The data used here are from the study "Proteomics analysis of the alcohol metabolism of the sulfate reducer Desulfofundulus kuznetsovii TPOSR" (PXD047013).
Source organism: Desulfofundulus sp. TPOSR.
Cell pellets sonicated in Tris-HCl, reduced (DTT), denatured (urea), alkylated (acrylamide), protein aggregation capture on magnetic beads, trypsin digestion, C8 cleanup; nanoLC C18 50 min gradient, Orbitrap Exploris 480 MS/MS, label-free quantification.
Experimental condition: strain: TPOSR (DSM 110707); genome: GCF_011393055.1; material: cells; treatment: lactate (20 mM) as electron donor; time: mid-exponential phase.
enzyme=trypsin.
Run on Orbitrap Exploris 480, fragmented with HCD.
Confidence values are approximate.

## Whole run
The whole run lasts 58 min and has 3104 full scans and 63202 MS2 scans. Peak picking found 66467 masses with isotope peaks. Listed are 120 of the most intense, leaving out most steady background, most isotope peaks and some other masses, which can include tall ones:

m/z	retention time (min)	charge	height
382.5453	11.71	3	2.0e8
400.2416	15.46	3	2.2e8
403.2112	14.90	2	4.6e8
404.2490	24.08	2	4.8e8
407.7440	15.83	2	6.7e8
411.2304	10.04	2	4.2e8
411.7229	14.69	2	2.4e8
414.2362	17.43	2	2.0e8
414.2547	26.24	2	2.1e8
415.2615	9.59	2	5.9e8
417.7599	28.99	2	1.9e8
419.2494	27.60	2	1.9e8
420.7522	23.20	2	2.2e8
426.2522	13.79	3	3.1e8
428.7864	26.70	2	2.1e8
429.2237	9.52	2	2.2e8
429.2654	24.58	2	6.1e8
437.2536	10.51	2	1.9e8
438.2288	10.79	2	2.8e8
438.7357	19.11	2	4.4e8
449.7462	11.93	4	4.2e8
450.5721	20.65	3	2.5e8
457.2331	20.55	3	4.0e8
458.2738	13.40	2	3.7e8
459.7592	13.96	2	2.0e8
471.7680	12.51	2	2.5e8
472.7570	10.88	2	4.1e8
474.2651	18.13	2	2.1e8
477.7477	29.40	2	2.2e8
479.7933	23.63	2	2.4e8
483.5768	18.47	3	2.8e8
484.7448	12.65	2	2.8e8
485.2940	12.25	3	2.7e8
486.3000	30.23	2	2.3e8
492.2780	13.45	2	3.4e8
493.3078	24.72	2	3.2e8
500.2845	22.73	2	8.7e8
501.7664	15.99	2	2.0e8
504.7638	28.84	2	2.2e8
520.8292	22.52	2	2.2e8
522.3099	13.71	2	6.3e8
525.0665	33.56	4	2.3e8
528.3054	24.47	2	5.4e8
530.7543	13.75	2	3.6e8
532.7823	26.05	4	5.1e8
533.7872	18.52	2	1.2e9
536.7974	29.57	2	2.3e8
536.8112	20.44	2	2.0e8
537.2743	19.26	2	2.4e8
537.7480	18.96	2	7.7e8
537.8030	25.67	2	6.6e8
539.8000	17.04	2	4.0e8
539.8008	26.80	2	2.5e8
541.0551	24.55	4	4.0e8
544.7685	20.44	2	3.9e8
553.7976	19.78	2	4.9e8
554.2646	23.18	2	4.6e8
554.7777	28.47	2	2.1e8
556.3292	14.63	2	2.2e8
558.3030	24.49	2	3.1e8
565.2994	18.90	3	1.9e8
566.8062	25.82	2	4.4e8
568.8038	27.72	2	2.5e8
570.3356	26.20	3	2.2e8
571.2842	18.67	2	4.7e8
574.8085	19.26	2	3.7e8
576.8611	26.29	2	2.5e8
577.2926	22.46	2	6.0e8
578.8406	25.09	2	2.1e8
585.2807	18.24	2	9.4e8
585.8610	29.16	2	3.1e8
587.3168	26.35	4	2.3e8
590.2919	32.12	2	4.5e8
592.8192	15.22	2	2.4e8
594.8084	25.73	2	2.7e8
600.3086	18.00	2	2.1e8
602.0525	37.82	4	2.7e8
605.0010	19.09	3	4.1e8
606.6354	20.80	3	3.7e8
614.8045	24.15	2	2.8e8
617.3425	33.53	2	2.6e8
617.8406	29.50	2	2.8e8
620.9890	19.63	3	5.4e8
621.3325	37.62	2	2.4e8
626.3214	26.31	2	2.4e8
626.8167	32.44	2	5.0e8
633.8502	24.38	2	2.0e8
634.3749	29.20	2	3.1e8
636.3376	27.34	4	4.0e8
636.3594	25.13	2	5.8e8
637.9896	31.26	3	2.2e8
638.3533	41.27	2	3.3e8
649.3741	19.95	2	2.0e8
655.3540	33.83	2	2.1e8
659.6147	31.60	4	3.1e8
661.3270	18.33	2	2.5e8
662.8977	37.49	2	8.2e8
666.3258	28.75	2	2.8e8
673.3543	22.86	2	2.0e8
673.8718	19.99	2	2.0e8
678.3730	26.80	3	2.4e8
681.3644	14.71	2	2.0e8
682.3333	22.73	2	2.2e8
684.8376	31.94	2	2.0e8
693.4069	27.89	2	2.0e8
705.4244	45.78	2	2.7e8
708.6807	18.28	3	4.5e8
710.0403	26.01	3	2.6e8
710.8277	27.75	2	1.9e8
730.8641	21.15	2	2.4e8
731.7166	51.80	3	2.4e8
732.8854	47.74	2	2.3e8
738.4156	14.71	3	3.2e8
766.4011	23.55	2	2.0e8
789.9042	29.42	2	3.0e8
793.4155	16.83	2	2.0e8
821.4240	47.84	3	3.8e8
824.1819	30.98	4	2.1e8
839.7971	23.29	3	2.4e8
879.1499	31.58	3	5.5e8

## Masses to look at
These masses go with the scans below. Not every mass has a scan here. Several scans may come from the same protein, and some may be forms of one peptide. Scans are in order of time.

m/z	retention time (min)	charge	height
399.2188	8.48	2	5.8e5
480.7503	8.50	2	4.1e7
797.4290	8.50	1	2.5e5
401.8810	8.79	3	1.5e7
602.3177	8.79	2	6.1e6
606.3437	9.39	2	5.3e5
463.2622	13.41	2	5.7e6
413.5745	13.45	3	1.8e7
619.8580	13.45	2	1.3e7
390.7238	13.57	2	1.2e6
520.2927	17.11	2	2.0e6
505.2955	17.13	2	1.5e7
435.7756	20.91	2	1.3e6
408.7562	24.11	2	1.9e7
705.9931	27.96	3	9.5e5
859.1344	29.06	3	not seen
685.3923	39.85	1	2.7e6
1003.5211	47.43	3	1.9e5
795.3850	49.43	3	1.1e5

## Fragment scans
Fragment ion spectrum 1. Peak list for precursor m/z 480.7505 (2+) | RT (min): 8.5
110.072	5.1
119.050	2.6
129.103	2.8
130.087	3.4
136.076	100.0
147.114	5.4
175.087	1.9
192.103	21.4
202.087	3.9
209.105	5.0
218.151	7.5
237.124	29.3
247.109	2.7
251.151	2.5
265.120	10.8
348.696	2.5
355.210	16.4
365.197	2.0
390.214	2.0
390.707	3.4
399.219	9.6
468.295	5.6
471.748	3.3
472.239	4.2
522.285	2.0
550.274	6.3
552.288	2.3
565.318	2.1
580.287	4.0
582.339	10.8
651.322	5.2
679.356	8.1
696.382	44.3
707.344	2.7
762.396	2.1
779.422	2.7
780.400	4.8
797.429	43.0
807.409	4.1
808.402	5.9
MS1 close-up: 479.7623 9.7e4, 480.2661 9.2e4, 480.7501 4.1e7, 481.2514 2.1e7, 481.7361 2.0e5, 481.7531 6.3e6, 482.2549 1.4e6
Ranked matches:
#1 YTNNLHAK - near certain
Peaks accounted for: 110.072 is imm. H, 129.103 is y1-H2O+, 130.087 is y1-NH3+, 136.076 is imm. Y, 147.114 is y1+, 209.105 is int HA, 218.151 is y2+, 237.124 is a2+, 247.109 is b2-H2O+, 251.151 is int LH, 265.120 is b2+, 348.696 is y6++, 355.210 is y3+, 365.197 is int NLH, 390.214 is y7-H2O++, 390.707 is y7-NH3++, 399.219 is y7++, 468.295 is y4+, 471.748 is precursor-H2O++, 472.239 is precursor-NH3++, 565.318 is y5-NH3+, 582.339 is y5+, 679.356 is y6-NH3+, 696.382 is y6+, 779.422 is y7-H2O+, 780.400 is y7-NH3+, 797.429 is y7+

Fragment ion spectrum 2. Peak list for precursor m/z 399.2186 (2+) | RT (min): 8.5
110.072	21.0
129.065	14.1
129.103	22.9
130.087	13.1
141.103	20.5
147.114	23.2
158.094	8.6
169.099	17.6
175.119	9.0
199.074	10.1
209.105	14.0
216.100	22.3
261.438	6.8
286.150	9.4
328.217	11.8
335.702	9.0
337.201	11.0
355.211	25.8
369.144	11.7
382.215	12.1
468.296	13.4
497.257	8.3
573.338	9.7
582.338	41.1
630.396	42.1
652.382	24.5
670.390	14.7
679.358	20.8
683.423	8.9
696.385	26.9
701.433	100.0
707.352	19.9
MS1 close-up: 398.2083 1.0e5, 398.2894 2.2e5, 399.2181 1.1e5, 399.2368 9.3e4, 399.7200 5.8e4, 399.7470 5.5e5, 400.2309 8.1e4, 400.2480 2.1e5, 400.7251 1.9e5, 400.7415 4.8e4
Against scan 1, the neutral mass is about 163.06 Da lighter. The two peak together, so the shorter may have broken off the longer in the ion source. The peaks in common include scan 1's y1+, y3+, y4+, y5+ and y6+.
Ranked matches:
#1 TNNLHAK - near certain
Peaks accounted for: 110.072 is imm. H, 129.103 is y1-H2O+, 130.087 is y1-NH3+, 147.114 is y1+, 199.074 is b2-NH3+, 216.100 is b2+, 337.201 is y3-H2O+, 355.211 is y3+, 468.296 is y4+, 582.338 is y5+, 679.358 is y6-NH3+, 696.385 is y6+

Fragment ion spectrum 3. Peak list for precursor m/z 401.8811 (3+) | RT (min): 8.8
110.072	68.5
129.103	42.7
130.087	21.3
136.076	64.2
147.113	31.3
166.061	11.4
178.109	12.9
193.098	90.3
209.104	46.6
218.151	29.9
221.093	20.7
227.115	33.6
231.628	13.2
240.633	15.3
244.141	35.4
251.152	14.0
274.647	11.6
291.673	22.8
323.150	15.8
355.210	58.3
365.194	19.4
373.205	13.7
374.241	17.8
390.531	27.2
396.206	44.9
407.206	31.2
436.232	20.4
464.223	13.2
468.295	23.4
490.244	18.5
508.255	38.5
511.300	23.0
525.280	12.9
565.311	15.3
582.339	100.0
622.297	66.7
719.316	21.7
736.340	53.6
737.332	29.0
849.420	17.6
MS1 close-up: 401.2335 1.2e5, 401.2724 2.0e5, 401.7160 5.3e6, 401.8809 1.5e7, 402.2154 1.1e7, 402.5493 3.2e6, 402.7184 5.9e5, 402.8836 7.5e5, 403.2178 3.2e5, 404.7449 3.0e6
Relative to scan 1, this peptide measures about 243.14 Da heavier. The peaks in common include scan 1's y1+, y2+, y3+, y4+ and y5+. Shifted by that mass: scan 1's b2+ to 508.255 (b4+ here).
Ranked matches:
#1 SRYTNNLHAK - near certain
Peaks accounted for: 110.072 is imm. H, 129.103 is y1-H2O+, 130.087 is y1-NH3+, 136.076 is imm. Y, 147.113 is y1+, 178.109 is y3++, 209.104 is int HA, 218.151 is y2+, 227.115 is b2-NH3+, 244.141 is b2+, 251.152 is int LH, 291.673 is y5++, 355.210 is y3+, 365.194 is int NLH, 396.206 is precursor-NH3+++, 407.206 is b3+, 436.232 is int NLHA, 468.295 is y4+, 490.244 is b4-H2O+, 508.255 is b4+, 565.311 is y5-NH3+, 582.339 is y5+, 622.297 is b5+, 719.316 is b6-NH3+, 736.340 is b6+, 849.420 is b7+

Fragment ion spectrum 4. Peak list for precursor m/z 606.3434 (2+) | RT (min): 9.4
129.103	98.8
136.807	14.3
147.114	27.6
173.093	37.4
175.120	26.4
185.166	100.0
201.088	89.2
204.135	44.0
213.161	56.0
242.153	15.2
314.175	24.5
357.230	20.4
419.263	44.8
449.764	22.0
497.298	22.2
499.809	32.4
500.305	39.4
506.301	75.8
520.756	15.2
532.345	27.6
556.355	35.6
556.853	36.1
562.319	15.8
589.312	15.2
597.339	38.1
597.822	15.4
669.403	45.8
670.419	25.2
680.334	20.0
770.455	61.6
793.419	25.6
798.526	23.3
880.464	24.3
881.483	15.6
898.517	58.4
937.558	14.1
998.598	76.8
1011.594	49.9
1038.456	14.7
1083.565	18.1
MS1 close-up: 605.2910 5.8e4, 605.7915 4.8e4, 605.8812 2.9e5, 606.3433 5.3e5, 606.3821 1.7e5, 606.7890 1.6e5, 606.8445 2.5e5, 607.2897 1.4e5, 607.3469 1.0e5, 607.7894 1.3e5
Ranked matches:
#1 AEIQTHISKGK - near certain
Peaks accounted for: 129.103 is y1-H2O+, 147.114 is y1+, 173.093 is a2+, 201.088 is b2+, 204.135 is y2+, 242.153 is int IQ, 314.175 is b3+, 419.263 is y4+, 449.764 is y8++, 497.298 is y9-H2O++, 506.301 is y9++, 532.345 is y5+, 562.319 is y10-NH3++, 597.339 is precursor-H2O++, 597.822 is precursor-NH3++, 669.403 is y6+, 680.334 is b6+, 770.455 is y7+, 793.419 is b7+, 880.464 is b8+, 881.483 is y8-NH3+, 898.517 is y8+, 1011.594 is y9+

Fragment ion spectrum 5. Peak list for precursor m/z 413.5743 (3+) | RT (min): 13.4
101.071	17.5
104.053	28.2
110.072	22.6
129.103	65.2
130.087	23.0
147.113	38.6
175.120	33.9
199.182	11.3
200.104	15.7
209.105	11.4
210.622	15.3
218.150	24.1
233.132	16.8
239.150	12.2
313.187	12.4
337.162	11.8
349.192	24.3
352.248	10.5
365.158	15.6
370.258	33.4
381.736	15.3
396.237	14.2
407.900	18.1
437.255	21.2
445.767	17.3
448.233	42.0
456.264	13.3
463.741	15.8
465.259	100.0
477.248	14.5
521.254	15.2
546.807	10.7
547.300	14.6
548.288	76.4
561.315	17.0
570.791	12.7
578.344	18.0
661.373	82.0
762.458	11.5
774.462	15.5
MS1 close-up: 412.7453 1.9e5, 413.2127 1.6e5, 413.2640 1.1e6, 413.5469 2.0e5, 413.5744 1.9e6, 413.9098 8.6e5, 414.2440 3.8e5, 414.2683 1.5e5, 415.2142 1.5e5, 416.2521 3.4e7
Ranked matches:
#1 KQAHILAQMAK - near certain
Peaks accounted for: 101.071 is imm. Q, 104.053 is imm. M, 110.072 is imm. H, 129.103 is y1-H2O+, 130.087 is y1-NH3+, 147.113 is y1+, 200.104 is int QA, 209.105 is int AH, 218.150 is y2+, 233.132 is b4++, 239.150 is b2-H2O+, 313.187 is int LAQ, 337.162 is int QAH, 349.192 is y3+, 381.736 is b7++, 407.900 is precursor-NH3+++, 437.255 is b8-NH3++, 445.767 is b8++, 448.233 is b4-NH3+, 456.264 is y8++, 465.259 is b4+, 477.248 is y4+, 546.807 is b10++, 547.300 is y10-NH3++, 548.288 is y5+, 561.315 is b5-NH3+, 578.344 is b5+, 661.373 is y6+, 762.458 is b7+, 774.462 is y7+

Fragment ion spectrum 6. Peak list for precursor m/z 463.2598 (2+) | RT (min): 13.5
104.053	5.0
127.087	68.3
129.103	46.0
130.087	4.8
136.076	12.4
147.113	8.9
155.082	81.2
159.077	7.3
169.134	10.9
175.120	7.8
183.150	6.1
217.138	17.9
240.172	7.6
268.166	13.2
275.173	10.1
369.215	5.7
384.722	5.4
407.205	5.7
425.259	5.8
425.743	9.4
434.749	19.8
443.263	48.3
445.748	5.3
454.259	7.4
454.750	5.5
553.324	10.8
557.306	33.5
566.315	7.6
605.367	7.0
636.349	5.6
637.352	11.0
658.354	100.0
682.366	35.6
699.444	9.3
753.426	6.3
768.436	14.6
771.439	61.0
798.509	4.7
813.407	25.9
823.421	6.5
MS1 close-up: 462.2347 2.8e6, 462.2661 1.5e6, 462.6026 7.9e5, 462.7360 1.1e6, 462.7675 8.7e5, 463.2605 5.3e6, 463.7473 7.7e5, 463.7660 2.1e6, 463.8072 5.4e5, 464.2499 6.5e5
Ranked matches:
#1 GPLTNPAGAK - near certain
Peaks accounted for: 127.087 is a2+, 129.103 is y1-H2O+, 130.087 is y1-NH3+, 147.113 is y1+, 155.082 is b2+, 240.172 is a3+, 268.166 is b3+, 275.173 is y3+, 369.215 is b4+, 425.743 is y9-H2O++, 434.749 is y9++, 443.263 is y5+, 454.259 is precursor-H2O++, 454.750 is precursor-NH3++, 557.306 is y6+, 658.354 is y7+, 753.426 is y8-H2O+, 771.439 is y8+

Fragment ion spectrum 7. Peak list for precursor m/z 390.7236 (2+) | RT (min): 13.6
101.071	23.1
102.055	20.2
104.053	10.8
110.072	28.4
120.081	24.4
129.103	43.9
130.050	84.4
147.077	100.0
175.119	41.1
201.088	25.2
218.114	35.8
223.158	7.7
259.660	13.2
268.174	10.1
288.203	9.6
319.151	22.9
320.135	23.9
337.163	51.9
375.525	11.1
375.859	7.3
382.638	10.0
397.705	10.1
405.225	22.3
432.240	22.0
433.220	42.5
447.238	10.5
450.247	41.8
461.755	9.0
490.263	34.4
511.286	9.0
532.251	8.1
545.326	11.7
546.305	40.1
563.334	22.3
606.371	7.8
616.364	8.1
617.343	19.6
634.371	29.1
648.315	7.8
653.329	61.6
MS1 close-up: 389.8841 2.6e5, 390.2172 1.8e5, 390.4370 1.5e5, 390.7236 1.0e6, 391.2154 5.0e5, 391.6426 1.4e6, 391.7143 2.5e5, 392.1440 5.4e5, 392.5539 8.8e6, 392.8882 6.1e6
Ranked matches:
#1 QAHILAQ - very likely
Peaks accounted for: 101.071 is a1+, 110.072 is imm. H, 130.050 is y1-NH3+, 147.077 is y1+, 201.088 is y2-NH3+, 218.114 is y2+, 319.151 is b3-H2O+, 320.135 is b3-NH3+, 337.163 is b3+, 432.240 is b4-H2O+, 433.220 is b4-NH3+, 450.247 is b4+, 545.326 is b5-H2O+, 546.305 is b5-NH3+, 563.334 is b5+, 606.371 is a6+, 616.364 is b6-H2O+, 617.343 is b6-NH3+, 634.371 is b6+

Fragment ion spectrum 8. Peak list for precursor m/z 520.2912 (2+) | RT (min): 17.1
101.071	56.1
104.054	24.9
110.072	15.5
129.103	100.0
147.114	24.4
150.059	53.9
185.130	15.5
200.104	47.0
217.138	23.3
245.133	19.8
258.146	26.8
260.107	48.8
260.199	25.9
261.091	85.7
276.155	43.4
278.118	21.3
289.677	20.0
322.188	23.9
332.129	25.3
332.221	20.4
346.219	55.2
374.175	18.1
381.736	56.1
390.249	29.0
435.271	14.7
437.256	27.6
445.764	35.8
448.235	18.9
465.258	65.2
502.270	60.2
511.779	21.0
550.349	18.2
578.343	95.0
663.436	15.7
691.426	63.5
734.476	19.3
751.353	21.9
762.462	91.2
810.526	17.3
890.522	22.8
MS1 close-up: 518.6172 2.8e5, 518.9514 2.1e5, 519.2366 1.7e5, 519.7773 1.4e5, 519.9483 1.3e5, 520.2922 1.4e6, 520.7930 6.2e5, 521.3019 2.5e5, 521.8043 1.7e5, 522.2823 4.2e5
Compared with scan 5, this peptide measures about 199.13 Da lighter. The peaks in common include that scan's b4+, b5+, b7+, b7++ and b8++. Moved by the same mass: that scan's y3+ to 150.059 (y1+ here), y4+ to 278.118 (y2+ here).
Ranked matches:
#1 KQAHILAQM - near certain
Peaks accounted for: 101.071 is imm. Q, 104.054 is imm. M, 110.072 is imm. H, 150.059 is y1+, 185.130 is int LA, 200.104 is int QA, 260.107 is y2-H2O+, 261.091 is y2-NH3+, 278.118 is y2+, 289.677 is b5++, 322.188 is int AHI, 332.129 is y3-NH3+, 346.219 is b6++, 381.736 is b7++, 435.271 is int AHIL, 437.256 is b8-NH3++, 445.764 is b8++, 448.235 is b4-NH3+, 465.258 is b4+, 511.779 is precursor-NH3++, 550.349 is a5+, 578.343 is b5+, 663.436 is a6+, 691.426 is b6+, 762.462 is b7+, 890.522 is b8+

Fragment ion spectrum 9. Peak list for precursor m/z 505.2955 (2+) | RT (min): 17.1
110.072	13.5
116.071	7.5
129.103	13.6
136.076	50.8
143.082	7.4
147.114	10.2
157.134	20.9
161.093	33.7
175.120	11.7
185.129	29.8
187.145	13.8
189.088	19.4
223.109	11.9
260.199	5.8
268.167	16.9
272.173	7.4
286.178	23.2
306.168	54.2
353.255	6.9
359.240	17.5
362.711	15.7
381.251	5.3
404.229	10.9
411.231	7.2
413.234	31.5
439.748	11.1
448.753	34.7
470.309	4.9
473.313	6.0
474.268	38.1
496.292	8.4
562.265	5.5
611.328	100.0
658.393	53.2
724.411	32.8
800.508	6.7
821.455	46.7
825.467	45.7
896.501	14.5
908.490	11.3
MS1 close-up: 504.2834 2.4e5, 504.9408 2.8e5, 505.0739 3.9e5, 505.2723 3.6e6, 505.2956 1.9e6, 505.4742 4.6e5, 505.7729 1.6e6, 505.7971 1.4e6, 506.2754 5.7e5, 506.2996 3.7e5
Ranked matches:
#1 LATIHDIAR - near certain
Peaks accounted for: 110.072 is imm. H, 157.134 is a2+, 175.120 is y1+, 185.129 is b2+, 268.167 is b3-H2O+, 286.178 is b3+, 306.168 is y5++, 359.240 is y3+, 362.711 is y6++, 381.251 is b4-H2O+, 404.229 is y7-H2O++, 413.234 is y7++, 439.748 is y8-H2O++, 448.753 is y8++, 474.268 is y4+, 496.292 is precursor-H2O++, 611.328 is y5+, 724.411 is y6+, 825.467 is y7+, 896.501 is y8+

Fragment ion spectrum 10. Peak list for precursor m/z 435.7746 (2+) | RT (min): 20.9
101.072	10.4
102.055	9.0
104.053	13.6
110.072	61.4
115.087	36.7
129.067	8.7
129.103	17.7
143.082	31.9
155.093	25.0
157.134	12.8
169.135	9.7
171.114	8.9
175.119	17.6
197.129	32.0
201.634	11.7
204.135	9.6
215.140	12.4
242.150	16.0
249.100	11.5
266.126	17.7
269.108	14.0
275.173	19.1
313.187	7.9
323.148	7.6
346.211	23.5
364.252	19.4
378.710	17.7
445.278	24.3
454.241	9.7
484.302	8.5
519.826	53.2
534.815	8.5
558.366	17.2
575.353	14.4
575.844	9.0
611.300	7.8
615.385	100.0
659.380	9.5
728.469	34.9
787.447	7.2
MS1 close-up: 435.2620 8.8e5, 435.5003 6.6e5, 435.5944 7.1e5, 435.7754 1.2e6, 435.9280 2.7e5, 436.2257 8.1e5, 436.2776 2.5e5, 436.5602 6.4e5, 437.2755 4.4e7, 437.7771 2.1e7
Ranked matches:
#1 AALGLVAAGK - near certain
Peaks accounted for: 115.087 is a2+, 129.103 is y1-H2O+, 143.082 is b2+, 204.135 is y2+, 242.150 is int ALG, 275.173 is y3+, 313.187 is b4+, 346.211 is y4+, 445.278 is y5+, 558.366 is y6+, 615.385 is y7+, 728.469 is y8+

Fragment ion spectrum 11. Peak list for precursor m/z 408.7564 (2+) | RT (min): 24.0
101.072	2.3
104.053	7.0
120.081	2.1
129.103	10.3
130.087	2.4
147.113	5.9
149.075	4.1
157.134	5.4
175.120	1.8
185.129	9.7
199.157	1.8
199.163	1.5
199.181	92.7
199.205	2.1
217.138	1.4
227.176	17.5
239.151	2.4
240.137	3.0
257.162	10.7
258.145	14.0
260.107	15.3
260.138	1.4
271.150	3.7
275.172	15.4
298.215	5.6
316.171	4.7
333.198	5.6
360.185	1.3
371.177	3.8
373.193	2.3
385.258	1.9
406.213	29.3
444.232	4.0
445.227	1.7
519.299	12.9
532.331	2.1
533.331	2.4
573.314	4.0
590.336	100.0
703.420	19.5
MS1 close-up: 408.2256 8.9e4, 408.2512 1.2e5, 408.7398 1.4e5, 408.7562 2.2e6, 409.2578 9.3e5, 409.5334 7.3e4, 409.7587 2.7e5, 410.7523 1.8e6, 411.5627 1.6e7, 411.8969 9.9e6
Ranked matches:
#1 LIALMQK - near certain
Peaks accounted for: 101.072 is imm. Q, 104.053 is imm. M, 129.103 is y1-H2O+, 130.087 is y1-NH3+, 147.113 is y1+, 157.134 is int IA-CO, 185.129 is int IA, 199.181 is a2+, 227.176 is b2+, 257.162 is y2-H2O+, 258.145 is y2-NH3+, 260.107 is int MQ, 275.172 is y2+, 298.215 is b3+, 316.171 is int ALM, 373.193 is int LMQ, 406.213 is y3+, 444.232 is int ALMQ, 519.299 is y4+, 573.314 is y5-NH3+, 590.336 is y5+, 703.420 is y6+

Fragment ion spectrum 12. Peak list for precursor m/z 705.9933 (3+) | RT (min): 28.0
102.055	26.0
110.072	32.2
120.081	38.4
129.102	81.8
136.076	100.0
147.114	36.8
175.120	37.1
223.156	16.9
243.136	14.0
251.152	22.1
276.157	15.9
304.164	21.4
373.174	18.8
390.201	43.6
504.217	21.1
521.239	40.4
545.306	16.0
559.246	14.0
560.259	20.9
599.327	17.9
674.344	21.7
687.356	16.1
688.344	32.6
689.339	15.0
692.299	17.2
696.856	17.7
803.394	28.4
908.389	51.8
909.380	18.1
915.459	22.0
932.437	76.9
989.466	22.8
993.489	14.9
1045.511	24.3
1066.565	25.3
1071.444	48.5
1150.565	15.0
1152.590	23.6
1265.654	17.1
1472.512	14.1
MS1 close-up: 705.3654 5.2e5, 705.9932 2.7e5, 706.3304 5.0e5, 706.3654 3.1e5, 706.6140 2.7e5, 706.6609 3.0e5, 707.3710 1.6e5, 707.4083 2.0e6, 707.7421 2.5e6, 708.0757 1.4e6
Ranked matches:
#1 HIYYDTDYIEEEQLER - near certain
Peaks accounted for: 102.055 is imm. E, 110.072 is imm. H, 136.076 is imm. Y, 175.120 is y1+, 223.156 is a2+, 243.136 is int IE, 251.152 is b2+, 304.164 is y2+, 545.306 is y4+, 674.344 is y5+, 692.299 is b5+, 803.394 is y6+, 908.389 is b7+, 932.437 is y7+, 1045.511 is y8+, 1071.444 is b8+

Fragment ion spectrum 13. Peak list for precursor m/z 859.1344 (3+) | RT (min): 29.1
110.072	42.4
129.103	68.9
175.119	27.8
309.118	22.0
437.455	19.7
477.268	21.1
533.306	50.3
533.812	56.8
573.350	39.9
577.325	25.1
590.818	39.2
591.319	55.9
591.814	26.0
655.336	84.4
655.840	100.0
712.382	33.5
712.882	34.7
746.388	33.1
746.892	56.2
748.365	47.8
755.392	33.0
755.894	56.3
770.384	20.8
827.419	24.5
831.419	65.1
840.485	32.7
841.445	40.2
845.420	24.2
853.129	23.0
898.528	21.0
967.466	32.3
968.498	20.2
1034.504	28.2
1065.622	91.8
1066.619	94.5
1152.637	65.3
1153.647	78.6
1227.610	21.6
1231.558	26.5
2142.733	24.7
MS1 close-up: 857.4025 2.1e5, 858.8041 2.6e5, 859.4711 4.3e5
Ranked matches:
#1 RAFVVHGAGGLDEISPAGPAVVAEVR picked at isotope +1 - very likely
Peaks accounted for: 110.072 is imm. H, 175.119 is y1+, 533.306 is b11++, 533.812 is b11++ M+1, 573.350 is b5+, 590.818 is b12++, 591.319 is b12++ M+1, 655.336 is b13++, 655.840 is b13++ M+1, 746.388 is b15-H2O++, 746.892 is b15-H2O++ M+1, 755.392 is b15++, 755.894 is b15++ M+1, 840.485 is y8+, 853.129 is precursor-NH3+++, 1152.637 is y12+, 1153.647 is y12+ M+1

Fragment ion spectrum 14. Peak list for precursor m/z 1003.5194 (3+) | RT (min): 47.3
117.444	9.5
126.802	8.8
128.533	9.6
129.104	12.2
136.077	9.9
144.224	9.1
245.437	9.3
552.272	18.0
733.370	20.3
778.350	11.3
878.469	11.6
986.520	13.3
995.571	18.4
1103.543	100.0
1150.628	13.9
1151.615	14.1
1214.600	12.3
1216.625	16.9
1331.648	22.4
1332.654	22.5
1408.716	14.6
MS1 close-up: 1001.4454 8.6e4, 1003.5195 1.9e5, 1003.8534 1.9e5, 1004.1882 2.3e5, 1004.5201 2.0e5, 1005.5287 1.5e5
Ranked matches:
#1 LLYTRDQIFEEGVLDLPEIEEYAPR - very likely
Peaks accounted for: 136.077 is imm. Y, 552.272 is y9++, 733.370 is b12++, 1103.543 is y9+, 1150.628 is b9+, 1216.625 is y10+, 1331.648 is y11+, 1332.654 is y11+ M+1, 1408.716 is b11+

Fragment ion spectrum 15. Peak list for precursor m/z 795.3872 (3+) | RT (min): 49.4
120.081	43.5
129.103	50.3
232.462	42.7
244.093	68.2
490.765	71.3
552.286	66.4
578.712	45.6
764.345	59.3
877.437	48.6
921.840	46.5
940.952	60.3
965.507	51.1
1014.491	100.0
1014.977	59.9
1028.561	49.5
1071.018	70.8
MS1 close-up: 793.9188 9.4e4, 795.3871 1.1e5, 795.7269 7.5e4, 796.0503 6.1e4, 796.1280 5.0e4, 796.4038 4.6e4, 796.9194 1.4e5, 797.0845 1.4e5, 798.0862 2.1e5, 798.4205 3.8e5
Ranked matches:
#1 DQIFEEGVLDLPEIEEYAPR and a sodium ion in place of a proton (+21.982 Da), position not fixed by the fragments - long shot
Peaks accounted for: 120.081 is imm. F, 244.093 is b2+, 764.345 is y6+, 877.437 is y7+, 940.952 is y16++, 1014.491 is y17++, 1071.018 is y18++

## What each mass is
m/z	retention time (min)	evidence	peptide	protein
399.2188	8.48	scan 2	TNNLHAK	Rubredoxin-like domain-containing protein (A0A1M6LTJ8)
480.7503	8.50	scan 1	YTNNLHAK	Rubredoxin-like domain-containing protein (A0A1M6LTJ8)
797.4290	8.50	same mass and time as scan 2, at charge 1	TNNLHAK	Rubredoxin-like domain-containing protein (A0A1M6LTJ8)
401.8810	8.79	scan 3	SRYTNNLHAK	Rubredoxin-like domain-containing protein (A0A1M6LTJ8)
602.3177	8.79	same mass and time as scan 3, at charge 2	SRYTNNLHAK	Rubredoxin-like domain-containing protein (A0A1M6LTJ8)
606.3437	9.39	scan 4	AEIQTHISKGK	Rubredoxin-like domain-containing protein (A0A1M6LTJ8)
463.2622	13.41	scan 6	GPLTNPAGAK	trpD
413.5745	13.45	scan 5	KQAHILAQMAK	Rubredoxin-like domain-containing protein (A0A1M6LTJ8)
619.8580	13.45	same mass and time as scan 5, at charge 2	KQAHILAQMAK	Rubredoxin-like domain-containing protein (A0A1M6LTJ8)
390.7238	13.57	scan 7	QAHILAQ	Rubredoxin-like domain-containing protein (A0A1M6LTJ8)
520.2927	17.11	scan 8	KQAHILAQM	Rubredoxin-like domain-containing protein (A0A1M6LTJ8)
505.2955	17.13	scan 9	LATIHDIAR	Acetoin utilization deacetylase AcuC (A0A1M6BMN4)
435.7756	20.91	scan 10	AALGLVAAGK	trpD
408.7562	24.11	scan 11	LIALMQK	Rubredoxin-like domain-containing protein (A0A1M6LTJ8)
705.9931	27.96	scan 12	HIYYDTDYIEEEQLER	Acetoin utilization deacetylase AcuC (A0A1M6BMN4)
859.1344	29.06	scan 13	RAFVVHGAGGLDEISPAGPAVVAEVR picked at isotope +1	trpD
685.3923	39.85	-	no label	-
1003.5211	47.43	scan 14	LLYTRDQIFEEGVLDLPEIEEYAPR	Acetoin utilization deacetylase AcuC (A0A1M6BMN4)
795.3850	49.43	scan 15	DQIFEEGVLDLPEIEEYAPR, carrying a sodium ion in place of a proton (+21.982 Da) at an undetermined site (only a guess)	Acetoin utilization deacetylase AcuC (A0A1M6BMN4), if the peptide is right

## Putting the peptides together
- Scans 1, 2, 3, 4, 5, 7, 8 and 11: 8 peptides of Rubredoxin-like domain-containing protein (SAMN02745219_03240, A0A1M6LTJ8, Desulfofundulus thermosubterraneus). These scans cover residues 45-61 and 87-108 of its 110 residues.
- Scans 6, 10 and 13: 3 peptides of Anthranilate phosphoribosyltransferase (trpD, A0A1M6HGI6, Desulfofundulus thermosubterraneus). These scans cover residues 179-188, 214-239 and 294-303 of its 344 residues.
- Scans 9, 12 and 14: 3 peptides of Acetoin utilization deacetylase AcuC (SAMN02745219_00449, A0A1M6BMN4, Desulfofundulus thermosubterraneus). These scans cover residues 29-62 and 351-366 of its 456 residues. Scan 15 may belong here too.